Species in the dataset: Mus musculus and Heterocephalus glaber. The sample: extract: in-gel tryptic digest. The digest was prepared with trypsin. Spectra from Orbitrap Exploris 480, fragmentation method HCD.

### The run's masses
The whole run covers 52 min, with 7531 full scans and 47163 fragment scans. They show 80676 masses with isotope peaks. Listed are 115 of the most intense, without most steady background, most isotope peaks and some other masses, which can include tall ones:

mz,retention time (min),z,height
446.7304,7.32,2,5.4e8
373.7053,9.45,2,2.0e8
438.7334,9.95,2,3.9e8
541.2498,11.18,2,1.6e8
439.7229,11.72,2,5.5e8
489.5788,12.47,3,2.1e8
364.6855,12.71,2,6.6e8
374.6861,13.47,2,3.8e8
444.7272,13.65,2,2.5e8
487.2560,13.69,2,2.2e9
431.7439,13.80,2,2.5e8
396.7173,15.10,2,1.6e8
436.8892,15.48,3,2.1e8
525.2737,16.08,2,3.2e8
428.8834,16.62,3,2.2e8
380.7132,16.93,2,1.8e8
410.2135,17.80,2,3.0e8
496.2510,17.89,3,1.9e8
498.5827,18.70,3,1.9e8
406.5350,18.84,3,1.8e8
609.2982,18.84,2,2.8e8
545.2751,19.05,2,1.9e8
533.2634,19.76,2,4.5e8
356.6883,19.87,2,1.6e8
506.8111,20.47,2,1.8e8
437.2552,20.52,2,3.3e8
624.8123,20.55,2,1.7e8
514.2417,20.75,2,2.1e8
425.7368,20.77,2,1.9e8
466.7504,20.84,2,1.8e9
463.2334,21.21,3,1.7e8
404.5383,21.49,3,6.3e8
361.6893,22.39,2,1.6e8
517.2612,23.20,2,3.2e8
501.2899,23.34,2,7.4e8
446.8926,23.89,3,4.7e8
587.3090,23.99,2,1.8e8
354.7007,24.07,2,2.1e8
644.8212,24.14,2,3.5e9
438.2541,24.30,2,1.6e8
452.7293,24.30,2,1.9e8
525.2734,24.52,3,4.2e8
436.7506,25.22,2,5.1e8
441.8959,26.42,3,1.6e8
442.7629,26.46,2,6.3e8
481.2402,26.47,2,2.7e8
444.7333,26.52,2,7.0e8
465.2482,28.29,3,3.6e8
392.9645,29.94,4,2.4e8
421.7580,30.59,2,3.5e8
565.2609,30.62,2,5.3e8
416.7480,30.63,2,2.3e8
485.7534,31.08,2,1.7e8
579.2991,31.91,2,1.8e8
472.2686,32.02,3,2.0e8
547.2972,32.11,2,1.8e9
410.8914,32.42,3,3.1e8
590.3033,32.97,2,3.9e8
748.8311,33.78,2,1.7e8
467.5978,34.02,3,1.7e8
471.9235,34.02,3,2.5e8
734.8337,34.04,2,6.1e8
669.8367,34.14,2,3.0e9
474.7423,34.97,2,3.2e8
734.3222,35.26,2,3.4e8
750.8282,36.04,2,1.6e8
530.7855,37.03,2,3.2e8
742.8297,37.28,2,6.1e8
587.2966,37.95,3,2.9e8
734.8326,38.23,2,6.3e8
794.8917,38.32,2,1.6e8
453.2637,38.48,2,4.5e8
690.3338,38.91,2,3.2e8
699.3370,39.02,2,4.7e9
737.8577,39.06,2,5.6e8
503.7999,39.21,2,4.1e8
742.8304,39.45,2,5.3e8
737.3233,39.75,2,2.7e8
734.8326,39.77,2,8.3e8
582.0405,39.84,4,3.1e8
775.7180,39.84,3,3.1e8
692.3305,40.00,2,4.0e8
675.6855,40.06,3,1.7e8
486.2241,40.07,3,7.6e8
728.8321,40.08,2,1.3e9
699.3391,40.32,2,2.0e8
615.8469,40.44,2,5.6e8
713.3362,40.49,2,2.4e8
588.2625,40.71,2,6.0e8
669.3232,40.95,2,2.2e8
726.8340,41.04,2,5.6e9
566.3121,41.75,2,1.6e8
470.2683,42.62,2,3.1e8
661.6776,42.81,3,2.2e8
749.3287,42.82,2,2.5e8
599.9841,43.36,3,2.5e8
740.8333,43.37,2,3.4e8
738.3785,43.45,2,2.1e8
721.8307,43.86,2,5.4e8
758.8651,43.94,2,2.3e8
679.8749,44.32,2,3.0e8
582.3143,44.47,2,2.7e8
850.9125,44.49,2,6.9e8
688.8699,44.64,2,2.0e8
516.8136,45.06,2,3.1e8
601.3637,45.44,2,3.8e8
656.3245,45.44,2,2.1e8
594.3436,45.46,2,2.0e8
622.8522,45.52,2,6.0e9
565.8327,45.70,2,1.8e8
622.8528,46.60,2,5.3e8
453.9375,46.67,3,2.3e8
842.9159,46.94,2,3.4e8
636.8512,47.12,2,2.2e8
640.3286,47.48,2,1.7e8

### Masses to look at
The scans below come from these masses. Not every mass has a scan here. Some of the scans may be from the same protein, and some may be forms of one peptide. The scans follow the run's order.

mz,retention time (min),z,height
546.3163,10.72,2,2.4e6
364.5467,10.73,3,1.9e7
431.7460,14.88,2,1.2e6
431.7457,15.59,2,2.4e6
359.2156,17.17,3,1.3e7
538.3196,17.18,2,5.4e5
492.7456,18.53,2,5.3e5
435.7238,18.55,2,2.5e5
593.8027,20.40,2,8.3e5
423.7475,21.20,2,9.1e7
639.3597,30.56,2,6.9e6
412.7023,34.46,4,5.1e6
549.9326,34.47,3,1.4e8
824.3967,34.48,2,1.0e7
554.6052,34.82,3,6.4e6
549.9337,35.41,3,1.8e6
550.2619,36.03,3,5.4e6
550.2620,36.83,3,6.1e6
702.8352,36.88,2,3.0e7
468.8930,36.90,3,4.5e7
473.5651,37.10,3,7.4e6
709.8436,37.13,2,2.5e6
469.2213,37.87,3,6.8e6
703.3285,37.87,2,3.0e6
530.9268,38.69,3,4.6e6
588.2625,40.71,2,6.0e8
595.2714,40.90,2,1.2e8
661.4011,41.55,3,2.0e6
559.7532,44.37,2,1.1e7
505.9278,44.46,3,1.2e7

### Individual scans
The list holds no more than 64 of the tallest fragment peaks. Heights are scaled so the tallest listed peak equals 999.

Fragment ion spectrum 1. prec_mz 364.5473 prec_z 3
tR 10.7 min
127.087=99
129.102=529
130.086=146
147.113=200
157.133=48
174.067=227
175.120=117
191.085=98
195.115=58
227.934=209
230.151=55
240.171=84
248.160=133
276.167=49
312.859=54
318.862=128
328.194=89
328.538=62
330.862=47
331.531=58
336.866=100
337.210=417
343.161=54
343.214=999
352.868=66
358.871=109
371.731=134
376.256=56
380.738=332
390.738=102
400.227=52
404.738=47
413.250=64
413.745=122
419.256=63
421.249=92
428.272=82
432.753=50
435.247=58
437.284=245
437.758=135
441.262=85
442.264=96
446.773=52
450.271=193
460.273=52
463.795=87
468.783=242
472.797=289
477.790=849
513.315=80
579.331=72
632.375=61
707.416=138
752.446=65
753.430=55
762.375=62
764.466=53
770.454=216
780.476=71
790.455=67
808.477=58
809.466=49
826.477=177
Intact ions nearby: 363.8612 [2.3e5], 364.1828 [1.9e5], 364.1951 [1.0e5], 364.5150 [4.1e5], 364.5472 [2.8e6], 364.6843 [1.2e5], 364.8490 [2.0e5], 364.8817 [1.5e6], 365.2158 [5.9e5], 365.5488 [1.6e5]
Peak labels: [(147.11, "y1+ +K"), (248.16, "y2+ +T"), (376.26, "y3+ +K"), (380.74, "y6++ +IRD"), (437.28, "y7++ +L"), (472.80, "y8++ +A"), (129.10, "y1-H2O+"), (130.09, "y1-NH3+"), (230.15, "y2-H2O+"), (371.73, "y6-H2O++"), (428.27, "y7-H2O++"), (463.80, "y8-H2O++"), (780.48, "b7-CH4SO+"), (191.09, "a2+"), (343.21, "p-CH4SO+++"), (358.87, "p-NH3+++"), (513.32, "internal-IRDK")]
ID: M[Oxidation]ALIRDKTK - very strong, 99%

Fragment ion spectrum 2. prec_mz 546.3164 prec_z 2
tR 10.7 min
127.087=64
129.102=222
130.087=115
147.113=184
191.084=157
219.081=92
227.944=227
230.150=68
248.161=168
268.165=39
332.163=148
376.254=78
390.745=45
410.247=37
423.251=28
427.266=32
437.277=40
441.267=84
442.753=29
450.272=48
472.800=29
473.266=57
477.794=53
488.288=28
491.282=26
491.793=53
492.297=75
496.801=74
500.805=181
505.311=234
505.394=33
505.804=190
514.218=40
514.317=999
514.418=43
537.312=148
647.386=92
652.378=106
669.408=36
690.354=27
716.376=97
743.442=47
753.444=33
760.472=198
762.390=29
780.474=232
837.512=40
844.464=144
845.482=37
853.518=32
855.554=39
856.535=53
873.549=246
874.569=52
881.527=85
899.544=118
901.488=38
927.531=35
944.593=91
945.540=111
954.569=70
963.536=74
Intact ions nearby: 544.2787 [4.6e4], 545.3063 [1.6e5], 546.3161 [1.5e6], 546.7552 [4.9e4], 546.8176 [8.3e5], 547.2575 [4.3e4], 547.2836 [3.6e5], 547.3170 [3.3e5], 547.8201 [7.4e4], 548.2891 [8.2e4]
Same neutral mass as scan 1, in a different charge state and at about the same time. Recurring here: scan 1's y1+, y2+, y3+, y7++ and y8++.
Peak labels: [(147.11, "y1+ +K"), (248.16, "y2+ +T"), (376.25, "y3+ +K"), (491.28, "y4+ +D"), (647.39, "y5+ +R"), (760.47, "y6+ +I"), (873.55, "y7+ +L"), (437.28, "y7++"), (944.59, "y8+ +A"), (472.80, "y8++"), (219.08, "b2+ +M[Oxidation]A"), (332.16, "b3+ +L"), (716.38, "b6+ +IRD"), (844.46, "b7+ +K"), (473.27, "b8++ +T"), (129.10, "y1-H2O+"), (130.09, "y1-NH3+"), (230.15, "y2-H2O+"), (743.44, "y6-NH3+"), (855.55, "y7-H2O+"), (856.54, "y7-NH3+"), (268.17, "b3-CH4SO+"), (652.38, "b6-CH4SO+"), (780.47, "b7-CH4SO+"), (881.53, "b8-CH4SO+"), (191.08, "a2+"), (514.32, "p-CH4SO++"), (537.31, "p-H2O++")]
ID: M[Oxidation]ALIRDKTK - very strong, 99%

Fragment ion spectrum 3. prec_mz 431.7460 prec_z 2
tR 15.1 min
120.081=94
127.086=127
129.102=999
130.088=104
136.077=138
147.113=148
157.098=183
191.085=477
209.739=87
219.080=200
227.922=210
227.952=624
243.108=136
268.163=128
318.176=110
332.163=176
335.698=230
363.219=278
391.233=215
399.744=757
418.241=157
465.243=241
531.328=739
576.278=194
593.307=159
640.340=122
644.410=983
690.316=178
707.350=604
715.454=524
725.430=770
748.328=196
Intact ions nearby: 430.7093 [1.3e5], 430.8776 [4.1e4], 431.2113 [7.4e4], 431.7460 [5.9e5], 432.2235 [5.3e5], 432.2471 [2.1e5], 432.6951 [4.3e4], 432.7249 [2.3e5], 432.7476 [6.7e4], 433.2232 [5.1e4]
Relative to scan 2, this peptide measures about 229.14 Da lighter. Shared peaks include that scan's b2+, b3+ and y1+. Moved by the same mass: that scan's y5+ to 418.24 (y3+ here), y6+ to 531.33 (y4+ here), y7+ to 644.41 (y5+ here), y8+ to 715.45 (y6+ here).
Peak labels: [(147.11, "y1+ +K"), (418.24, "y3+ +RD"), (531.33, "y4+ +I"), (644.41, "y5+ +L"), (715.45, "y6+ +A"), (219.08, "b2+ +M[Oxidation]A"), (332.16, "b3+ +L"), (129.10, "y1-H2O+"), (130.09, "y1-NH3+"), (191.09, "a2+"), (399.74, "p-CH4SO++")]
ID: M[Oxidation]ALIRDK - very strong, 99%

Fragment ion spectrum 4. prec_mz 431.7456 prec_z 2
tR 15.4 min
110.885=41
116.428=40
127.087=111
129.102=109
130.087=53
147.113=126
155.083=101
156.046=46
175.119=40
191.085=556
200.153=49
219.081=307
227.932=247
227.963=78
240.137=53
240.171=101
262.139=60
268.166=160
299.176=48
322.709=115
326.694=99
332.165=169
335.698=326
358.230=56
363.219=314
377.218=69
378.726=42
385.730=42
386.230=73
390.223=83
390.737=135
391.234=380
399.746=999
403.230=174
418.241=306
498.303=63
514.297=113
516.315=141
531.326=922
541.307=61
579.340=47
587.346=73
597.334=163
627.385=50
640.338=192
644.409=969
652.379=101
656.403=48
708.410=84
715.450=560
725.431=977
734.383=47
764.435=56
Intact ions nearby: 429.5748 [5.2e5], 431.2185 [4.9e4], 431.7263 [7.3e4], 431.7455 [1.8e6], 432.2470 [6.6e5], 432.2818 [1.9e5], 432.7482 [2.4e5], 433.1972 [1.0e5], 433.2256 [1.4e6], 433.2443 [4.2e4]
The same precursor as scan 3 and at about the same time. The peaks in common include that scan's b2+, b3+, y1+, y3+, y4+, y5+ and y6+.
Peak labels: [(147.11, "y1+ +K"), (262.14, "y2+ +D"), (418.24, "y3+ +R"), (531.33, "y4+ +I"), (644.41, "y5+ +L"), (322.71, "y5++"), (715.45, "y6+ +A"), (358.23, "y6++"), (219.08, "b2+ +M[Oxidation]A"), (332.17, "b3+ +L"), (129.10, "y1-H2O+"), (130.09, "y1-NH3+"), (514.30, "y4-NH3+"), (627.39, "y5-NH3+"), (155.08, "b2-CH4SO+"), (268.17, "b3-CH4SO+"), (652.38, "b6-CH4SO+"), (191.09, "a2+"), (399.75, "p-CH4SO++"), (498.30, "internal-LIRD")]
ID: M[Oxidation]ALIRDK - very strong, 99%

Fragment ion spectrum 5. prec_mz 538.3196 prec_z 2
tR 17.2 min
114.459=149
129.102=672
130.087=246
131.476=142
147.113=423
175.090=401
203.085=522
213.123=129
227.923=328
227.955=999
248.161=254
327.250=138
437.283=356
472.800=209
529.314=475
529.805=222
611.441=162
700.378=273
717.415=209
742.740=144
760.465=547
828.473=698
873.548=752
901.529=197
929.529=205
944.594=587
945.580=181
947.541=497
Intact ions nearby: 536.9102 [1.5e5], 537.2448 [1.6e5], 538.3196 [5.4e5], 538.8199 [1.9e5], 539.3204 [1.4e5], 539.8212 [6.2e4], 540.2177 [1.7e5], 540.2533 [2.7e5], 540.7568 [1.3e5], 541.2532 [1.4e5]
Compared with scan 2, the neutral mass is about 15.99 Da lighter. Recurring here: that scan's y1+, y2+, y6+, y7+, y7++, y8+ and y8++. Shifted by that mass: scan 2's b2+ to 203.09, b6+ to 700.38, b7+ to 828.47.
Peak labels: [(147.11, "y1+ +K"), (248.16, "y2+ +T"), (760.47, "y6+"), (873.55, "y7+ +L"), (437.28, "y7++"), (944.59, "y8+ +A"), (472.80, "y8++"), (203.09, "b2+ +MA"), (700.38, "b6+"), (828.47, "b7+ +K"), (929.53, "b8+ +T"), (129.10, "y1-H2O+"), (130.09, "y1-NH3+"), (175.09, "a2+"), (901.53, "a8+"), (529.31, "p-H2O++"), (529.81, "p-NH3++")]
ID: MALIRDKTK - very strong, 99%

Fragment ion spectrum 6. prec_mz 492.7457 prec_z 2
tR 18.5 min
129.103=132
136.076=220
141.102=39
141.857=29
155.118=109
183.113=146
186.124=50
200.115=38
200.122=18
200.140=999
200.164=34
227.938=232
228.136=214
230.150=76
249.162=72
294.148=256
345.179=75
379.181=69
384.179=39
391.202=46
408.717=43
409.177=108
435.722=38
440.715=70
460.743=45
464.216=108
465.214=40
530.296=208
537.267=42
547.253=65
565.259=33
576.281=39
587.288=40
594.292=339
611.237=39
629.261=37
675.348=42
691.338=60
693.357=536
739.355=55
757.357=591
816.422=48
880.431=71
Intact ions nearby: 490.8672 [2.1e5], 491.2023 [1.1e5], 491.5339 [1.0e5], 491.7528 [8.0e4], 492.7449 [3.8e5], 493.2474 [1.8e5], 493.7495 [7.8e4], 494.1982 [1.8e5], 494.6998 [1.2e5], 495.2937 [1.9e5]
Peak labels: [(294.15, "y2+ +M[Oxidation]K"), (409.18, "y3+ +D"), (537.27, "y4+ +K"), (594.29, "y5+ +G"), (757.36, "y6+ +Y"), (379.18, "y6++"), (435.72, "y7++ +L"), (228.14, "b2+ +NL"), (391.20, "b3+ +Y"), (691.34, "b6+ +GKD"), (129.10, "y1-H2O+"), (230.15, "y2-CH4SO+"), (345.18, "y3-CH4SO+"), (530.30, "y5-CH4SO+"), (576.28, "y5-H2O+"), (693.36, "y6-CH4SO+"), (739.36, "y6-H2O+"), (200.14, "a2+"), (460.74, "p-CH4SO++"), (186.12, "internal-GK"), (464.22, "internal-YGKD"), (136.08, "imm Y")]
ID: NLYGKDM[Oxidation]K - very strong, 99%

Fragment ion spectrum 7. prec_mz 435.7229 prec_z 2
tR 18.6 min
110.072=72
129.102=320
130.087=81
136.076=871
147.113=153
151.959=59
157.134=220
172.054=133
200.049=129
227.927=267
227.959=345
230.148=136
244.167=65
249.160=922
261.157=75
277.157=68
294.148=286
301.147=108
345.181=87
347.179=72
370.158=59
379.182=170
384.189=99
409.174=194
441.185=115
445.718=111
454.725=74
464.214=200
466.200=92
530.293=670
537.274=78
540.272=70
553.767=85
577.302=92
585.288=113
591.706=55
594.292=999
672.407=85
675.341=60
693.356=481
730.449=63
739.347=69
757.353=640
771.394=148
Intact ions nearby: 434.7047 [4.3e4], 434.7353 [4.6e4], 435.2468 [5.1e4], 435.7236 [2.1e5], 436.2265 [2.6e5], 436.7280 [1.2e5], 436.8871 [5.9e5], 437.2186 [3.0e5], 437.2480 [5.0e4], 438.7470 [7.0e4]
Against scan 6, the neutral mass is about 114.05 Da lighter. The two peak together, so the shorter may have broken off the longer in the ion source. Recurring here: scan 6's y2+, y3+, y4+, y5+, y6+ and y6++. Shifted by that mass: that scan's b3+ to 277.16 (b2+ here), b6+ to 577.30 (b5+ here).
Peak labels: [(147.11, "y1+ +K"), (294.15, "y2+ +M[Oxidation]"), (409.17, "y3+ +D"), (537.27, "y4+ +K"), (594.29, "y5+ +G"), (757.35, "y6+ +Y"), (379.18, "y6++"), (277.16, "b2+ +LY"), (577.30, "b5+ +GKD"), (129.10, "y1-H2O+"), (130.09, "y1-NH3+"), (230.15, "y2-CH4SO+"), (530.29, "y5-CH4SO+"), (693.36, "y6-CH4SO+"), (739.35, "y6-H2O+"), (347.18, "y6-CH4SO++"), (249.16, "a2+"), (464.21, "internal-YGKD"), (136.08, "imm Y")]
ID: LYGKDM[Oxidation]K - very strong, 99%

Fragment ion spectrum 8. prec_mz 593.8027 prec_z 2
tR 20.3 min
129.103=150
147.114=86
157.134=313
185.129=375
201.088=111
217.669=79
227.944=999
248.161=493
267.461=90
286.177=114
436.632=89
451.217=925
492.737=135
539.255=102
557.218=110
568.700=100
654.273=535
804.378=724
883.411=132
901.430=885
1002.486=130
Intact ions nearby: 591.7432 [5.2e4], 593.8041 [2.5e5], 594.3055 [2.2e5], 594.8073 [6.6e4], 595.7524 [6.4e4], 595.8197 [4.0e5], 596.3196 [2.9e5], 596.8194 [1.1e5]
Peak labels: [(147.11, "y1+ +K"), (248.16, "y2+ +T"), (804.38, "y7+"), (901.43, "y8+ +P"), (451.22, "y8++"), (1002.49, "y9+ +T"), (185.13, "b2+ +AL"), (286.18, "b3+ +T"), (129.10, "y1-H2O+"), (883.41, "y8-H2O+"), (492.74, "y9-H2O++"), (157.13, "a2+"), (654.27, "internal-PPDQTD")]
ID: ALTPPDQTDTK - very strong, 99%

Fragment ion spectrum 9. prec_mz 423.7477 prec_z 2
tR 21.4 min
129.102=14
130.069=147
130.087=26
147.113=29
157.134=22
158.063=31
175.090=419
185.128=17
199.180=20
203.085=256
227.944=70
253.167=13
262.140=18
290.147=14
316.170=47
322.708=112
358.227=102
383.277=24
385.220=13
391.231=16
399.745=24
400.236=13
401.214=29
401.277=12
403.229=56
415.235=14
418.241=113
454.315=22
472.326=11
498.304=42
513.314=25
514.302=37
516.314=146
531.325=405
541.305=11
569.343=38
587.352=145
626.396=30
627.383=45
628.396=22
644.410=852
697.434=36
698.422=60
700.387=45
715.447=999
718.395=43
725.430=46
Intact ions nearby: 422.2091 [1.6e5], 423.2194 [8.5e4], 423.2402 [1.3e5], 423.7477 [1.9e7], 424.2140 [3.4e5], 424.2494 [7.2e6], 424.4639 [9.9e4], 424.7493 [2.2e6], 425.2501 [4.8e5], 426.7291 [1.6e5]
Against scan 4, the neutral mass is about 16.00 Da lighter. Shared peaks include that scan's y1+, y2+, y3+, y4+, y5+, y5++, y6+ and y6++. Shifted by that mass: scan 4's b2+ to 203.09, b3+ to 316.17.
Peak labels: [(147.11, "y1+ +K"), (262.14, "y2+ +D"), (418.24, "y3+ +R"), (531.33, "y4+ +I"), (644.41, "y5+ +L"), (322.71, "y5++"), (715.45, "y6+ +A"), (358.23, "y6++"), (203.09, "b2+ +MA"), (316.17, "b3+ +L"), (700.39, "b6+ +IRD"), (129.10, "y1-H2O+"), (130.09, "y1-NH3+"), (401.21, "y3-NH3+"), (513.31, "y4-H2O+"), (514.30, "y4-NH3+"), (626.40, "y5-H2O+"), (627.38, "y5-NH3+"), (697.43, "y6-H2O+"), (698.42, "y6-NH3+"), (175.09, "a2+"), (415.24, "p-NH3++"), (157.13, "internal-AL-CO"), (185.13, "internal-AL"), (383.28, "internal-LIR"), (385.22, "internal-IRD"), (454.32, "internal-ALIR"), (498.30, "internal-LIRD")]
ID: MALIRDK - very strong, 99%

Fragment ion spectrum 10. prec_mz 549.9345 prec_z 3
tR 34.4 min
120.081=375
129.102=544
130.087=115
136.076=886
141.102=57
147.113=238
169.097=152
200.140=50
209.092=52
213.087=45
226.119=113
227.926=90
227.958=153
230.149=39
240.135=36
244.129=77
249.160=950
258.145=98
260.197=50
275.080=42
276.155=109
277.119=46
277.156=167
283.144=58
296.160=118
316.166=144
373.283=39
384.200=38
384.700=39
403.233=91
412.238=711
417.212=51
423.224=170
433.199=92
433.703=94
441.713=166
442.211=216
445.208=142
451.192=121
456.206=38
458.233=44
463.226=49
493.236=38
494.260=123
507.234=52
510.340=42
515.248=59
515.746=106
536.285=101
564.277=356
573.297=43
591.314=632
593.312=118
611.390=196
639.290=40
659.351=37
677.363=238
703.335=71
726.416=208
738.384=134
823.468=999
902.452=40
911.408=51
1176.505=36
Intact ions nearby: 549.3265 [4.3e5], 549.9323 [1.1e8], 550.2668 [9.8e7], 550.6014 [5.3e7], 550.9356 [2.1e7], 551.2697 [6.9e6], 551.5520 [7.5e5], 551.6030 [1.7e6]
Peak labels: [(147.11, "y1+ +K"), (276.16, "y2+ +E"), (423.22, "y3+ +F"), (494.26, "y4+ +A"), (591.31, "y5+ +P"), (296.16, "y5++"), (738.38, "y6+ +F"), (244.13, "b2+ +DK"), (129.10, "y1-H2O+"), (130.09, "y1-NH3+"), (258.15, "y2-H2O+"), (226.12, "b2-H2O+"), (316.17, "internal-FPA"), (445.21, "internal-PAFE"), (120.08, "imm F"), (136.08, "imm Y")]
ID: DKTKNC[Carbamidomethyl]YFPAFEK - very strong, 99%

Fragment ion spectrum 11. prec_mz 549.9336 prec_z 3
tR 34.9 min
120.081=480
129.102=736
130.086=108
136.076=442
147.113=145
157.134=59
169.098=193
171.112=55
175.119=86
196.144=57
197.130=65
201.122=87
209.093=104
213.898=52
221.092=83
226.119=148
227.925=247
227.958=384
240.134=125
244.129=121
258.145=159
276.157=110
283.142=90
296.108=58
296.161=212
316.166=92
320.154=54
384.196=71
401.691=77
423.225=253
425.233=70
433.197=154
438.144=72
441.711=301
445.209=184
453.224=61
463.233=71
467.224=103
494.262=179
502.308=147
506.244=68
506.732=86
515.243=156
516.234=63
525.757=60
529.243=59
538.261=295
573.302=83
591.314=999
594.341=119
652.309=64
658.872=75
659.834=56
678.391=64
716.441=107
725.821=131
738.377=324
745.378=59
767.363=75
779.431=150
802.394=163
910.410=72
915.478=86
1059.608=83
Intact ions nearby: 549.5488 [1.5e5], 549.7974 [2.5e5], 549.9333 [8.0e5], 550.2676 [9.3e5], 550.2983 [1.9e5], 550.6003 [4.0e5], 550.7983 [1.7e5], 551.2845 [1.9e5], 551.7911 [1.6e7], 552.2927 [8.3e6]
The same precursor as scan 10 and at about the same time. Recurring here: that scan's b2+, y1+, y2+, y3+, y4+, y5+, y5++ and y6+.
Peak labels: [(147.11, "y1+ +K"), (276.16, "y2+ +E"), (423.23, "y3+ +F"), (494.26, "y4+ +A"), (591.31, "y5+ +P"), (296.16, "y5++"), (738.38, "y6+ +F"), (652.31, "y10++"), (244.13, "b2+ +DK"), (910.41, "b7+"), (529.24, "b8++ +F"), (129.10, "y1-H2O+"), (130.09, "y1-NH3+"), (258.15, "y2-H2O+"), (573.30, "y5-H2O+"), (226.12, "b2-H2O+"), (169.10, "internal-PA"), (316.17, "internal-FPA"), (438.14, "internal-NC[Carbamidomethyl]Y"), (445.21, "internal-PAFE"), (463.23, "internal-FPAF"), (120.08, "imm F"), (136.08, "imm Y")]
ID: DKTKNC[Carbamidomethyl]YFPAFEK - very strong, 99%

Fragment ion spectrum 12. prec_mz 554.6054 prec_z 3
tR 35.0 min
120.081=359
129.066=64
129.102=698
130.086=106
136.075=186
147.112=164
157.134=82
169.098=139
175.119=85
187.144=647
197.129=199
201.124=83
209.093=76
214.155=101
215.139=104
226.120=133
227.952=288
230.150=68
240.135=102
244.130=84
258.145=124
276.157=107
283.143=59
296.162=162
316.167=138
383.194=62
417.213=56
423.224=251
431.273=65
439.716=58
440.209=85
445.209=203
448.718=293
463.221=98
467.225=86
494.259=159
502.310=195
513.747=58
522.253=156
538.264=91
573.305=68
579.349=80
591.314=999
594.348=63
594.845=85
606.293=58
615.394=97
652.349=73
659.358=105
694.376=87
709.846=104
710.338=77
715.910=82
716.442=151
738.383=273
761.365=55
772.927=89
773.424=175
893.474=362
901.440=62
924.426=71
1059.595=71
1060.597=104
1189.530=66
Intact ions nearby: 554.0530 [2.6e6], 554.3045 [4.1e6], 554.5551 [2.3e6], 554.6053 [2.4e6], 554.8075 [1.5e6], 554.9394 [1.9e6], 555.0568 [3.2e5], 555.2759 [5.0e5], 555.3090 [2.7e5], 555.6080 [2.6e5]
Relative to scan 10, this peptide measures about 14.01 Da heavier. The peaks in common include scan 10's b2+, y1+, y2+, y3+, y4+, y5+, y5++ and y6+.
Peak labels: [(147.11, "y1+ +K"), (276.16, "y2+ +E"), (423.22, "y3+ +F"), (494.26, "y4+ +A"), (591.31, "y5+ +P"), (296.16, "y5++"), (738.38, "y6+ +F"), (901.44, "y7+ +Y"), (1189.53, "y9+ +NC[Propionamide]"), (709.85, "y11++ +TK"), (244.13, "b2+ +DK"), (761.37, "b6+"), (924.43, "b7+ +Y"), (129.10, "y1-H2O+"), (130.09, "y1-NH3+"), (258.15, "y2-H2O+"), (573.31, "y5-H2O+"), (226.12, "b2-H2O+"), (316.17, "internal-FPA"), (445.21, "internal-PAFE"), (120.08, "imm F"), (136.08, "imm Y")]
ID: DKTKNC[Propionamide]YFPAFEK - moderate, 70%

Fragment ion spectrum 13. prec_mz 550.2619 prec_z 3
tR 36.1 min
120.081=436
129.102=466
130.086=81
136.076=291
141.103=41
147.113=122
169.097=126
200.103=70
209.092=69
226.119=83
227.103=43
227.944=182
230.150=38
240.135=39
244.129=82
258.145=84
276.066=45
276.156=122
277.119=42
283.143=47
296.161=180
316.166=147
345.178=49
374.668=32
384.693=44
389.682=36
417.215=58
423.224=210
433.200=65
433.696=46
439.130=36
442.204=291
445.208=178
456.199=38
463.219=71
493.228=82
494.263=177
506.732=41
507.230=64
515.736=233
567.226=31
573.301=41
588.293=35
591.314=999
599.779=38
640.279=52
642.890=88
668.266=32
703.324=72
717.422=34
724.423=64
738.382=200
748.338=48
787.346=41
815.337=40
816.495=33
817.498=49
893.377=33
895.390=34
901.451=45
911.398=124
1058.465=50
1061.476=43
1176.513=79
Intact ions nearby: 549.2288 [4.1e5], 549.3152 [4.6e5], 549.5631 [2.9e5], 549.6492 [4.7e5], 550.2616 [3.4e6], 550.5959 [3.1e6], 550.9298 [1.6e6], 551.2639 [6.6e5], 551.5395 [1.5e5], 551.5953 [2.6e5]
Against scan 10, this peptide measures about 0.98 Da heavier. The peaks in common include that scan's b2+, y1+, y2+, y3+, y4+, y5+, y5++ and y6+.
Peak labels: [(147.11, "y1+ +K"), (276.16, "y2+ +E"), (423.22, "y3+ +F"), (494.26, "y4+ +A"), (591.31, "y5+ +P"), (296.16, "y5++"), (738.38, "y6+ +F"), (901.45, "y7+ +Y"), (1061.48, "y8+ +C[Carbamidomethyl]"), (1176.51, "y9+ +N[Deamidated]"), (703.32, "y11++ +TK"), (244.13, "b2+ +DK"), (345.18, "b3+ +T"), (588.29, "b5+ +KN[Deamidated]"), (748.34, "b6+ +C[Carbamidomethyl]"), (374.67, "b6++"), (911.40, "b7+ +Y"), (456.20, "b7++"), (1058.47, "b8+ +F"), (129.10, "y1-H2O+"), (130.09, "y1-NH3+"), (258.15, "y2-H2O+"), (573.30, "y5-H2O+"), (226.12, "b2-H2O+"), (227.10, "b2-NH3+"), (893.38, "b7-H2O+"), (141.10, "internal-PA-CO"), (169.10, "internal-PA"), (230.15, "internal-KT"), (276.07, "internal-N[Deamidated]C[Carbamidomethyl]"), (277.12, "internal-FE"), (316.17, "internal-FPA"), (439.13, "internal-N[Deamidated]C[Carbamidomethyl]Y"), (445.21, "internal-PAFE"), (567.23, "internal-KN[Deamidated]C[Carbamidomethyl]Y"), (120.08, "imm F"), (136.08, "imm Y")]
ID: DKTKN[Deamidated]C[Carbamidomethyl]YFPAFEK - very strong, 99%

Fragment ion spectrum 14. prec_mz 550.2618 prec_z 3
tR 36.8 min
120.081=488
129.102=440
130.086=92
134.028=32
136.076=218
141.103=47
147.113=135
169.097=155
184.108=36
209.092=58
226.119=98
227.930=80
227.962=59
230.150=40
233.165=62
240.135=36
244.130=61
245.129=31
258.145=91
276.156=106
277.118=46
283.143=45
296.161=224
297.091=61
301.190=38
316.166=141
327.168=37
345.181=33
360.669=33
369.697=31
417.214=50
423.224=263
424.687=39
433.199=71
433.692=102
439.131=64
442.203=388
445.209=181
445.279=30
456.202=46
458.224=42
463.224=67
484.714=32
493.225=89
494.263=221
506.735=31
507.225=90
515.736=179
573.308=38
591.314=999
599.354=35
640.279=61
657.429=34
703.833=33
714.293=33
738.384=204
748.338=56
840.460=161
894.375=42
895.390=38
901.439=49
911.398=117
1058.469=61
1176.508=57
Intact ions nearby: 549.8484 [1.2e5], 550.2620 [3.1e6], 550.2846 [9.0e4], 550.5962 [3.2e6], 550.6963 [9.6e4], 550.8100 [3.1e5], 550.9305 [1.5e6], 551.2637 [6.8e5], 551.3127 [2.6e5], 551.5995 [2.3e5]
Same precursor as scan 13. Recurring here: that scan's y2+, y3+, y4+, y5+, y5++, y6+, y7+ and y9+.
Peak labels: [(147.11, "y1+ +K"), (276.16, "y2+ +E"), (423.22, "y3+ +F"), (494.26, "y4+ +A"), (591.31, "y5+ +P"), (296.16, "y5++"), (738.38, "y6+ +F"), (369.70, "y6++"), (901.44, "y7+ +Y"), (1176.51, "y9+ +N[Deamidated]C[Carbamidomethyl]"), (244.13, "b2+ +DK"), (345.18, "b3+ +T"), (748.34, "b6+ +KN[Deamidated]C[Carbamidomethyl]"), (911.40, "b7+ +Y"), (456.20, "b7++"), (1058.47, "b8+ +F"), (129.10, "y1-H2O+"), (130.09, "y1-NH3+"), (258.15, "y2-H2O+"), (573.31, "y5-H2O+"), (226.12, "b2-H2O+"), (327.17, "b3-H2O+"), (894.38, "b7-NH3+"), (141.10, "internal-PA-CO"), (169.10, "internal-PA"), (230.15, "internal-KT"), (245.13, "internal-FP"), (277.12, "internal-FE"), (316.17, "internal-FPA"), (439.13, "internal-N[Deamidated]C[Carbamidomethyl]Y"), (445.21, "internal-PAFE"), (120.08, "imm F"), (136.08, "imm Y")]
ID: DKTKN[Deamidated]C[Carbamidomethyl]YFPAFEK - very strong, 99%

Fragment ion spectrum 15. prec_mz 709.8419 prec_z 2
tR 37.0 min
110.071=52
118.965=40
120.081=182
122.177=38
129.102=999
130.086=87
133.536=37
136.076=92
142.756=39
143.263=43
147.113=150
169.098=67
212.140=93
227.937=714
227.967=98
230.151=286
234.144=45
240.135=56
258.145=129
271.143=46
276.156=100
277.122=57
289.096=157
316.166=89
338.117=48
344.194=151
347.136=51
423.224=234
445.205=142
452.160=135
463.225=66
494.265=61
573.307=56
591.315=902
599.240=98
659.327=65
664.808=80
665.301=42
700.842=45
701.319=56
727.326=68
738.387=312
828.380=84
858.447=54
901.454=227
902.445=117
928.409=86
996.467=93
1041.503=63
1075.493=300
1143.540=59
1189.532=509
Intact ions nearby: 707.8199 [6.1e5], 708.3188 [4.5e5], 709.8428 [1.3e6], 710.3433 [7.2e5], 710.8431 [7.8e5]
Relative to scan 11, this peptide measures about 229.11 Da lighter. Shared peaks include scan 11's y1+, y2+, y3+, y4+, y5+ and y6+.
Peak labels: [(147.11, "y1+ +K"), (276.16, "y2+ +E"), (423.22, "y3+ +F"), (494.27, "y4+ +A"), (591.32, "y5+ +P"), (738.39, "y6+ +F"), (901.45, "y7+ +Y"), (1075.49, "y8+ +C[Propionamide]"), (1189.53, "y9+ +N"), (659.33, "y10++ +K"), (230.15, "b2+ +TK"), (344.19, "b3+ +N"), (828.38, "b6+ +C[Propionamide]YF"), (996.47, "b8+ +PA"), (1143.54, "b9+ +F"), (129.10, "y1-H2O+"), (130.09, "y1-NH3+"), (258.15, "y2-H2O+"), (573.31, "y5-H2O+"), (212.14, "b2-H2O+"), (700.84, "p-H2O++"), (701.32, "p-NH3++"), (169.10, "internal-PA"), (277.12, "internal-FE"), (289.10, "internal-NC[Propionamide]"), (316.17, "internal-FPA"), (338.12, "internal-C[Propionamide]Y"), (452.16, "internal-NC[Propionamide]Y"), (120.08, "imm F"), (136.08, "imm Y")]
ID: TKNC[Propionamide]YFPAFEK - strong, 90%

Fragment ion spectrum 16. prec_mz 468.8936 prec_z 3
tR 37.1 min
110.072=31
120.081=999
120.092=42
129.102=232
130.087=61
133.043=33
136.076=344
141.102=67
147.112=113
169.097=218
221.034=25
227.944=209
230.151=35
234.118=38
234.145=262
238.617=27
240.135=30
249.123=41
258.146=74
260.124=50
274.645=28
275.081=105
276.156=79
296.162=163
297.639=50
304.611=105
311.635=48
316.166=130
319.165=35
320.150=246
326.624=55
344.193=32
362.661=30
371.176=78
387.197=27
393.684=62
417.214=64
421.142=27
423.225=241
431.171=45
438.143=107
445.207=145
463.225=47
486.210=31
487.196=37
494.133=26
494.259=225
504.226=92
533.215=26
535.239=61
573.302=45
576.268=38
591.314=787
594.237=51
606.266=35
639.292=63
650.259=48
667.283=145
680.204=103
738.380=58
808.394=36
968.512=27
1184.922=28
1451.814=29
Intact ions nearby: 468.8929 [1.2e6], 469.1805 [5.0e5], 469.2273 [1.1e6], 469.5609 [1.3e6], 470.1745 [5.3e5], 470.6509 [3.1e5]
Compared with scan 15, the neutral mass is about 14.01 Da lighter. The peaks in common include that scan's b2+, b3+, y1+, y2+, y3+, y4+, y5+ and y6+.
Peak labels: [(147.11, "y1+ +K"), (276.16, "y2+ +E"), (423.23, "y3+ +F"), (494.26, "y4+ +A"), (591.31, "y5+ +P"), (296.16, "y5++"), (738.38, "y6+ +F"), (230.15, "b2+ +TK"), (344.19, "b3+ +N"), (504.23, "b4+ +C[Carbamidomethyl]"), (667.28, "b5+ +Y"), (129.10, "y1-H2O+"), (130.09, "y1-NH3+"), (258.15, "y2-H2O+"), (573.30, "y5-H2O+"), (486.21, "b4-H2O+"), (487.20, "b4-NH3+"), (650.26, "b5-NH3+"), (639.29, "a5+"), (463.23, "p-NH3+++"), (141.10, "internal-PA-CO"), (169.10, "internal-PA"), (275.08, "internal-NC[Carbamidomethyl]"), (316.17, "internal-FPA"), (438.14, "internal-NC[Carbamidomethyl]Y"), (445.21, "internal-PAFE"), (120.08, "imm F"), (133.04, "imm C(cam)"), (136.08, "imm Y")]
ID: TKNC[Carbamidomethyl]YFPAFEK - very strong, 99%

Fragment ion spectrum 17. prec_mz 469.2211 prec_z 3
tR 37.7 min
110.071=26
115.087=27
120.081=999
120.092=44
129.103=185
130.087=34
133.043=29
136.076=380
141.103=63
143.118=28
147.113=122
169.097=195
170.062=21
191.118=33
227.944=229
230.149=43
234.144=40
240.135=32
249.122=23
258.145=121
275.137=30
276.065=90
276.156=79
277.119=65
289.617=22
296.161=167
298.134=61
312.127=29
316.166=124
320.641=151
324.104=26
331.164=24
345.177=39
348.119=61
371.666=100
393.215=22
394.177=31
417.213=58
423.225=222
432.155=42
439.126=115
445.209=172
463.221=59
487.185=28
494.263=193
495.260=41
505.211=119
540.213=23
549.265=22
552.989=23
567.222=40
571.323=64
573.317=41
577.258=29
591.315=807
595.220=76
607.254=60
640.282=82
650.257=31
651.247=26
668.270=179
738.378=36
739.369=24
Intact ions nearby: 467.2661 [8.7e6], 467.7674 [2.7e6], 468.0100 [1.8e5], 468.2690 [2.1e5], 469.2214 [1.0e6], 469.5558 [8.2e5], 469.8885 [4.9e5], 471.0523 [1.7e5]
Relative to scan 16, the neutral mass is about 0.98 Da heavier. Shared peaks include scan 16's b2+, y1+, y2+, y3+, y4+, y5+, y5++ and y6+. Shifted by that mass: that scan's b3+ to 345.18, b4+ to 505.21, b5+ to 668.27.
Peak labels: [(147.11, "y1+ +K"), (276.16, "y2+ +E"), (423.23, "y3+ +F"), (494.26, "y4+ +A"), (591.32, "y5+ +P"), (296.16, "y5++"), (738.38, "y6+ +F"), (230.15, "b2+ +TK"), (345.18, "b3+ +N[Deamidated]"), (505.21, "b4+ +C[Carbamidomethyl]"), (668.27, "b5+ +Y"), (129.10, "y1-H2O+"), (130.09, "y1-NH3+"), (258.15, "y2-H2O+"), (650.26, "b5-H2O+"), (651.25, "b5-NH3+"), (463.22, "p-H2O+++"), (141.10, "internal-PA-CO"), (169.10, "internal-PA"), (249.12, "internal-FE-CO"), (276.07, "internal-N[Deamidated]C[Carbamidomethyl]"), (277.12, "internal-FE"), (316.17, "internal-FPA"), (324.10, "internal-C[Carbamidomethyl]Y"), (439.13, "internal-N[Deamidated]C[Carbamidomethyl]Y"), (445.21, "internal-PAFE"), (567.22, "internal-KN[Deamidated]C[Carbamidomethyl]Y"), (120.08, "imm F"), (133.04, "imm C(cam)"), (136.08, "imm Y")]
ID: TKN[Deamidated]C[Carbamidomethyl]YFPAFEK - very strong, 99%

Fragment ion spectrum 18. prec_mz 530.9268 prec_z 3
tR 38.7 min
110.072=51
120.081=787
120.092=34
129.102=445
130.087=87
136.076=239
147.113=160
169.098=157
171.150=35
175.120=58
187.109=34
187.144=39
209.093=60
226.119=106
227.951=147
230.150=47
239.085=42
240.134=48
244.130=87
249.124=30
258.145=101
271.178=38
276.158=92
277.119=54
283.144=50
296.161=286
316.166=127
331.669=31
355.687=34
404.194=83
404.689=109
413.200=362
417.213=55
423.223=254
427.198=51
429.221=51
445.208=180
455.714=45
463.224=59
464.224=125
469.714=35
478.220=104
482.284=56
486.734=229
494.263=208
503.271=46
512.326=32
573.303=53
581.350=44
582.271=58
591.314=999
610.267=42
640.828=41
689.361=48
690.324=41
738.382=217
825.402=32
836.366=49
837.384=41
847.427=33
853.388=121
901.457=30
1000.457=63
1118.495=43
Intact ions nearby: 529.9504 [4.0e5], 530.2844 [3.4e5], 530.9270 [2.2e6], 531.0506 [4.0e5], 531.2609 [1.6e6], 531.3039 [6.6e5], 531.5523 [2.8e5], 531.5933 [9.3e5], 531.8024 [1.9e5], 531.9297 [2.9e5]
Against scan 11, this peptide measures about 57.02 Da lighter. Recurring here: that scan's b2+, y1+, y2+, y3+, y4+, y5+, y5++ and y6+. Moved by the same mass: scan 11's b7+ to 853.39.
Peak labels: [(147.11, "y1+ +K"), (276.16, "y2+ +E"), (423.22, "y3+ +F"), (494.26, "y4+ +A"), (591.31, "y5+ +P"), (296.16, "y5++"), (738.38, "y6+ +F"), (1118.50, "y9+ +NCY"), (244.13, "b2+ +DK"), (690.32, "b6+"), (853.39, "b7+ +Y"), (427.20, "b7++"), (1000.46, "b8+ +F"), (129.10, "y1-H2O+"), (130.09, "y1-NH3+"), (258.15, "y2-H2O+"), (573.30, "y5-H2O+"), (226.12, "b2-H2O+"), (836.37, "b7-NH3+"), (169.10, "internal-PA"), (230.15, "internal-KT"), (249.12, "internal-FE-CO"), (277.12, "internal-FE"), (316.17, "internal-FPA"), (445.21, "internal-PAFE"), (120.08, "imm F"), (136.08, "imm Y")]
ID: DKTKNCYFPAFEK - very strong, 99%

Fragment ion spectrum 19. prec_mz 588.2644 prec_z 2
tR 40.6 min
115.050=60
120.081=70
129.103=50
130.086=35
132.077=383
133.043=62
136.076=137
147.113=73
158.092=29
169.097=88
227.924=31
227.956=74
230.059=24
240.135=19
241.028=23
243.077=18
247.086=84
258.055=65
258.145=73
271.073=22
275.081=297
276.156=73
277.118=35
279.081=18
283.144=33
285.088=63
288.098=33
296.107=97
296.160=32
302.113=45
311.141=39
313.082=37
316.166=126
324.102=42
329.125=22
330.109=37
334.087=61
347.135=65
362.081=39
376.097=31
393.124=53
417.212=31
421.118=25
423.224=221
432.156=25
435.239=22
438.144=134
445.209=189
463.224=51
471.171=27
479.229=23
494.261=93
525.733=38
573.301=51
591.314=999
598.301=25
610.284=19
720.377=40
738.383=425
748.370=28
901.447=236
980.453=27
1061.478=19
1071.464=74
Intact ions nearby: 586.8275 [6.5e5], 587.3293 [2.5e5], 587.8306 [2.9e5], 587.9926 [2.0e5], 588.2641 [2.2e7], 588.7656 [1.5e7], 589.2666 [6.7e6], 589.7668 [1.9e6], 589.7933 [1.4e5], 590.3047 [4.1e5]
Compared with scan 16, this peptide measures about 229.14 Da lighter. Recurring here: scan 16's y1+, y2+, y3+, y4+, y5+, y5++ and y6+. Moved by the same mass: that scan's b4+ to 275.08 (b2+ here), b5+ to 438.14 (b3+ here).
Peak labels: [(147.11, "y1+ +K"), (276.16, "y2+ +E"), (423.22, "y3+ +F"), (494.26, "y4+ +A"), (591.31, "y5+ +P"), (296.16, "y5++"), (738.38, "y6+ +F"), (901.45, "y7+ +Y"), (1061.48, "y8+ +C[Carbamidomethyl]"), (275.08, "b2+ +NC[Carbamidomethyl]"), (438.14, "b3+ +Y"), (129.10, "y1-H2O+"), (130.09, "y1-NH3+"), (258.15, "y2-H2O+"), (573.30, "y5-H2O+"), (720.38, "y6-H2O+"), (258.06, "b2-NH3+"), (421.12, "b3-NH3+"), (247.09, "a2+"), (169.10, "internal-PA"), (277.12, "internal-FE"), (283.14, "internal-YF-CO"), (296.11, "internal-C[Carbamidomethyl]Y-CO"), (311.14, "internal-YF"), (316.17, "internal-FPA"), (324.10, "internal-C[Carbamidomethyl]Y"), (445.21, "internal-PAFE"), (471.17, "internal-C[Carbamidomethyl]YF"), (479.23, "internal-YFPA"), (120.08, "imm F"), (133.04, "imm C(cam)"), (136.08, "imm Y")]
ID: NC[Carbamidomethyl]YFPAFEK - very strong, 99%

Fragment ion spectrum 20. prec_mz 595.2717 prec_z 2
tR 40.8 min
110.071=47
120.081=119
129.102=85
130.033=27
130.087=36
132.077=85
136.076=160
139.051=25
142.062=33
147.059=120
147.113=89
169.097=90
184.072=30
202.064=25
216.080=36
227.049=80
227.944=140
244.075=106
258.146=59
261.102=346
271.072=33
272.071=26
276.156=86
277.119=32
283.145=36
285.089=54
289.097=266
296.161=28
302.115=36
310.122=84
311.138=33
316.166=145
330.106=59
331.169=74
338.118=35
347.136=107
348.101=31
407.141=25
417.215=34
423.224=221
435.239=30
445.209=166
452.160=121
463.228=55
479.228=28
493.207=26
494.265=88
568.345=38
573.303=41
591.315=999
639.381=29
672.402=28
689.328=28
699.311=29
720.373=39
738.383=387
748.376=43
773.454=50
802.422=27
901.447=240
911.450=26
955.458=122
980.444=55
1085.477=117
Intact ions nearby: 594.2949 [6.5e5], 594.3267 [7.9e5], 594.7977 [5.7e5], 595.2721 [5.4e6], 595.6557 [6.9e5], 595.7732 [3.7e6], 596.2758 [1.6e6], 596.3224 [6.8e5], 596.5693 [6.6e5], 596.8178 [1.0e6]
Against scan 19, the neutral mass is about 14.01 Da heavier. The peaks in common include that scan's y1+, y2+, y3+, y4+, y5+, y5++, y6+ and y7+. Shifted by that mass: that scan's b2+ to 289.10, b3+ to 452.16.
Peak labels: [(147.11, "y1+ +K"), (276.16, "y2+ +E"), (423.22, "y3+ +F"), (494.27, "y4+ +A"), (591.32, "y5+ +P"), (296.16, "y5++"), (738.38, "y6+ +F"), (901.45, "y7+ +Y"), (289.10, "b2+ +NC[Propionamide]"), (452.16, "b3+ +Y"), (129.10, "y1-H2O+"), (130.09, "y1-NH3+"), (258.15, "y2-H2O+"), (573.30, "y5-H2O+"), (720.37, "y6-H2O+"), (272.07, "b2-NH3+"), (261.10, "a2+"), (169.10, "internal-PA"), (277.12, "internal-FE"), (283.15, "internal-YF-CO"), (310.12, "internal-C[Propionamide]Y-CO"), (311.14, "internal-YF"), (316.17, "internal-FPA"), (338.12, "internal-C[Propionamide]Y"), (445.21, "internal-PAFE"), (479.23, "internal-YFPA"), (120.08, "imm F"), (136.08, "imm Y")]
ID: NC[Propionamide]YFPAFEK - moderate, 75%

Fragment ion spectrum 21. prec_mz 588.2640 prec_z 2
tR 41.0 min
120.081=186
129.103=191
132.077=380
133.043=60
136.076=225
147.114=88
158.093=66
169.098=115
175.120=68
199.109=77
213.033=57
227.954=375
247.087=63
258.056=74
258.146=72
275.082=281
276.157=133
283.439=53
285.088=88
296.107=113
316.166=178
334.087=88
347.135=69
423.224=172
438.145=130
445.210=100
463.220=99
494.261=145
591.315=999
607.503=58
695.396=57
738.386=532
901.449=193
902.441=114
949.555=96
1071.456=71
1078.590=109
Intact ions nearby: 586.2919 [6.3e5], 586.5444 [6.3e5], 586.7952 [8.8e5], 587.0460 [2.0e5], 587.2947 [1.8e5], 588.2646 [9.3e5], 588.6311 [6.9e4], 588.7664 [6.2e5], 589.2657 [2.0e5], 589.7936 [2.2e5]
The same precursor as scan 19 and at about the same time. Shared peaks include scan 19's b3+, y1+, y2+, y3+, y4+, y5+, y6+ and y7+.
Peak labels: [(147.11, "y1+ +K"), (276.16, "y2+ +E"), (423.22, "y3+ +F"), (494.26, "y4+ +A"), (591.32, "y5+ +P"), (738.39, "y6+ +F"), (901.45, "y7+ +Y"), (275.08, "b2+ +NC[Carbamidomethyl]"), (438.15, "b3+ +Y"), (129.10, "y1-H2O+"), (258.15, "y2-H2O+"), (258.06, "b2-NH3+"), (247.09, "a2+"), (169.10, "internal-PA"), (316.17, "internal-FPA"), (445.21, "internal-PAFE"), (120.08, "imm F"), (133.04, "imm C(cam)"), (136.08, "imm Y")]
ID: NC[Carbamidomethyl]YFPAFEK - very strong, 99%

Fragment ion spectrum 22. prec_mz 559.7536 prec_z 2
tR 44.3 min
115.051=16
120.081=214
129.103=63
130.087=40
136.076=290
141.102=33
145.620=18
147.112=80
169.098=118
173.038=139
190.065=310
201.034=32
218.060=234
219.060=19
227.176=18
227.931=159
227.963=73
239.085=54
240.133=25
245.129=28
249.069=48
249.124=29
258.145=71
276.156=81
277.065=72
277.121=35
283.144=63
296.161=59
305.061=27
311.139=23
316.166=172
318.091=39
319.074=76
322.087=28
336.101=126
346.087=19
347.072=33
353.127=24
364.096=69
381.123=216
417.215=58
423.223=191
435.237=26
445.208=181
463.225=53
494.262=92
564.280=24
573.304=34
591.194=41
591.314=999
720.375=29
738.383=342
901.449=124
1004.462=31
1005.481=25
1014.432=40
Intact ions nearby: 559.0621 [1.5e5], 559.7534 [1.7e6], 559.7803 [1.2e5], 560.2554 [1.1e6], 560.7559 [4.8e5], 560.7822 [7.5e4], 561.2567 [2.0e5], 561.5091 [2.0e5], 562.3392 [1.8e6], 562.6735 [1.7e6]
Against scan 21, the neutral mass is about 57.02 Da lighter. Shared peaks include that scan's y1+, y2+, y3+, y4+, y5+, y6+ and y7+. Moved by the same mass: that scan's b2+ to 218.06, b3+ to 381.12.
Peak labels: [(147.11, "y1+ +K"), (276.16, "y2+ +E"), (423.22, "y3+ +F"), (494.26, "y4+ +A"), (591.31, "y5+ +P"), (296.16, "y5++"), (738.38, "y6+ +F"), (901.45, "y7+ +Y"), (1004.46, "y8+ +C"), (218.06, "b2+ +NC"), (381.12, "b3+ +Y"), (129.10, "y1-H2O+"), (130.09, "y1-NH3+"), (258.15, "y2-H2O+"), (573.30, "y5-H2O+"), (720.38, "y6-H2O+"), (201.03, "b2-NH3+"), (364.10, "b3-NH3+"), (190.07, "a2+"), (353.13, "a3+"), (141.10, "internal-PA-CO"), (169.10, "internal-PA"), (245.13, "internal-FP"), (249.12, "internal-FE-CO"), (277.12, "internal-FE"), (283.14, "internal-YF-CO"), (311.14, "internal-YF"), (316.17, "internal-FPA"), (445.21, "internal-PAFE"), (120.08, "imm F"), (136.08, "imm Y")]
ID: NCYFPAFEK - very strong, 99%

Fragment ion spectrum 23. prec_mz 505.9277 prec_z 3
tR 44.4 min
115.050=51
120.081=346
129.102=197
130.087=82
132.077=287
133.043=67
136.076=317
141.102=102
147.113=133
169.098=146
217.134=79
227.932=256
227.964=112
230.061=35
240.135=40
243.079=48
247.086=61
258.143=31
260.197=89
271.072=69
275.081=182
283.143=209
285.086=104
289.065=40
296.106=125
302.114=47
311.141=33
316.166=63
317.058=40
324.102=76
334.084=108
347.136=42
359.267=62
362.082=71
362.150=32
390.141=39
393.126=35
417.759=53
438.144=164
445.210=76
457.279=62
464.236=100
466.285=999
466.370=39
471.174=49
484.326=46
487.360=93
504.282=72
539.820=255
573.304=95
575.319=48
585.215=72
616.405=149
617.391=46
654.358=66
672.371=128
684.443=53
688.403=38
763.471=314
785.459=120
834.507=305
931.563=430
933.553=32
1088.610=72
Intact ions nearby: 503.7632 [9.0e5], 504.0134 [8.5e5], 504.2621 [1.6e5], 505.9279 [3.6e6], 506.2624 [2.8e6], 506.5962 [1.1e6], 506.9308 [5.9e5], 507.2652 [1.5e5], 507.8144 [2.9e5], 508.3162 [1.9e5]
Compared with scan 19, this peptide measures about 340.25 Da heavier. Shared peaks include scan 19's b2+, b3+ and y1+. Moved by the same mass, divided by the ion's charge: that scan's y2+ to 616.41 (y5+ here), y3+ to 763.47 (y6+ here), y4+ to 834.51 (y7+ here), y5+ to 931.56 (y8+ here), y5++ to 466.29 (y8++ here).
Peak labels: [(147.11, "y1+ +K"), (260.20, "y2+ +L"), (359.27, "y3+ +V"), (487.36, "y4+ +K"), (616.41, "y5+ +E"), (763.47, "y6+ +F"), (834.51, "y7+ +A"), (417.76, "y7++"), (931.56, "y8+ +P"), (466.29, "y8++"), (539.82, "y9++ +F"), (275.08, "b2+ +NC[Carbamidomethyl]"), (438.14, "b3+ +Y"), (585.22, "b4+ +F"), (129.10, "y1-H2O+"), (130.09, "y1-NH3+"), (457.28, "y8-H2O++"), (247.09, "a2+"), (141.10, "internal-PA-CO"), (169.10, "internal-PA"), (240.14, "internal-EK-H2O"), (258.14, "internal-EK"), (283.14, "internal-YF-CO"), (296.11, "internal-C[Carbamidomethyl]Y-CO"), (311.14, "internal-YF"), (316.17, "internal-FPA"), (324.10, "internal-C[Carbamidomethyl]Y"), (445.21, "internal-PAFE"), (471.17, "internal-C[Carbamidomethyl]YF"), (504.28, "internal-FEKV"), (573.30, "internal-PAFEK"), (672.37, "internal-PAFEKV"), (120.08, "imm F"), (133.04, "imm C(cam)"), (136.08, "imm Y")]
ID: NC[Carbamidomethyl]YFPAFEKVLK - very strong, 99%

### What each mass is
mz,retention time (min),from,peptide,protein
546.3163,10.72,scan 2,M[Oxidation]ALIRDKTK,Glutathione S-transferase (G5BC72)
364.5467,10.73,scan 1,M[Oxidation]ALIRDKTK,Glutathione S-transferase (G5BC72)
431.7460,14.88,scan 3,M[Oxidation]ALIRDK,Glutathione S-transferase (G5BC72)
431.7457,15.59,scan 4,M[Oxidation]ALIRDK,Glutathione S-transferase (G5BC72)
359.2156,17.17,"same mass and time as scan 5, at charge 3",MALIRDKTK,Glutathione S-transferase (G5BC72)
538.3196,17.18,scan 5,MALIRDKTK,Glutathione S-transferase (G5BC72)
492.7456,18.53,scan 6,NLYGKDM[Oxidation]K,Glutathione S-transferase (G5BC72)
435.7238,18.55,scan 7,LYGKDM[Oxidation]K,Glutathione S-transferase (G5BC72) (or a close relative)
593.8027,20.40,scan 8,ALTPPDQTDTK,Glutathione S-transferase (G5BC72)
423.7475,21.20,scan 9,MALIRDK,Glutathione S-transferase (G5BC72)
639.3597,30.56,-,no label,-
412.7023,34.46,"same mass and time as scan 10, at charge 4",DKTKNC[Carbamidomethyl]YFPAFEK,Glutathione S-transferase (G5BC72)
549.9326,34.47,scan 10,DKTKNC[Carbamidomethyl]YFPAFEK,Glutathione S-transferase (G5BC72)
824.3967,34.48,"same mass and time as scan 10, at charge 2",DKTKNC[Carbamidomethyl]YFPAFEK,Glutathione S-transferase (G5BC72)
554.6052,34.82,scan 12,DKTKNC[Propionamide]YFPAFEK (uncertain),"Glutathione S-transferase (G5BC72), if the peptide is right"
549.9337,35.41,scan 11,DKTKNC[Carbamidomethyl]YFPAFEK,Glutathione S-transferase (G5BC72)
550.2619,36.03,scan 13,DKTKN[Deamidated]C[Carbamidomethyl]YFPAFEK,Glutathione S-transferase (G5BC72)
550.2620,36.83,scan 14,DKTKN[Deamidated]C[Carbamidomethyl]YFPAFEK,Glutathione S-transferase (G5BC72)
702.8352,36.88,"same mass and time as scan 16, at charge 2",TKNC[Carbamidomethyl]YFPAFEK,Glutathione S-transferase (G5BC72)
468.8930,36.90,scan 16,TKNC[Carbamidomethyl]YFPAFEK,Glutathione S-transferase (G5BC72)
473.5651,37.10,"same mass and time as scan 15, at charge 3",TKNC[Propionamide]YFPAFEK,Glutathione S-transferase (G5BC72)
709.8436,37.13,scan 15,TKNC[Propionamide]YFPAFEK,Glutathione S-transferase (G5BC72)
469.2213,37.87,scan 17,TKN[Deamidated]C[Carbamidomethyl]YFPAFEK,Glutathione S-transferase (G5BC72)
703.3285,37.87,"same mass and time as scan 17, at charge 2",TKN[Deamidated]C[Carbamidomethyl]YFPAFEK,Glutathione S-transferase (G5BC72)
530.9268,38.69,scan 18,DKTKNCYFPAFEK,Glutathione S-transferase (G5BC72)
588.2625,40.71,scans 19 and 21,NC[Carbamidomethyl]YFPAFEK,Glutathione S-transferase (G5BC72)
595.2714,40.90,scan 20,NC[Propionamide]YFPAFEK (uncertain),"Glutathione S-transferase (G5BC72), if the peptide is right"
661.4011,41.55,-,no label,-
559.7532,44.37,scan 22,NCYFPAFEK,Glutathione S-transferase (G5BC72)
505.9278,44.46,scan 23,NC[Carbamidomethyl]YFPAFEKVLK,Glutathione S-transferase (G5BC72)

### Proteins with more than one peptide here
- Scans 1, 2, 3, 4, 5, 6, 7, 8, 9, 10, 11, 13, 14, 15, 16, 17, 18, 19, 21, 22 and 23: 9 peptides of Glutathione S-transferase (LOC101714852, G5BC72, Heterocephalus glaber). These scans cover residues 80-87 and 110-141 of its 222 residues. 1 of the peptides could also come from a close relative. Scans 12 and 20 may belong here too.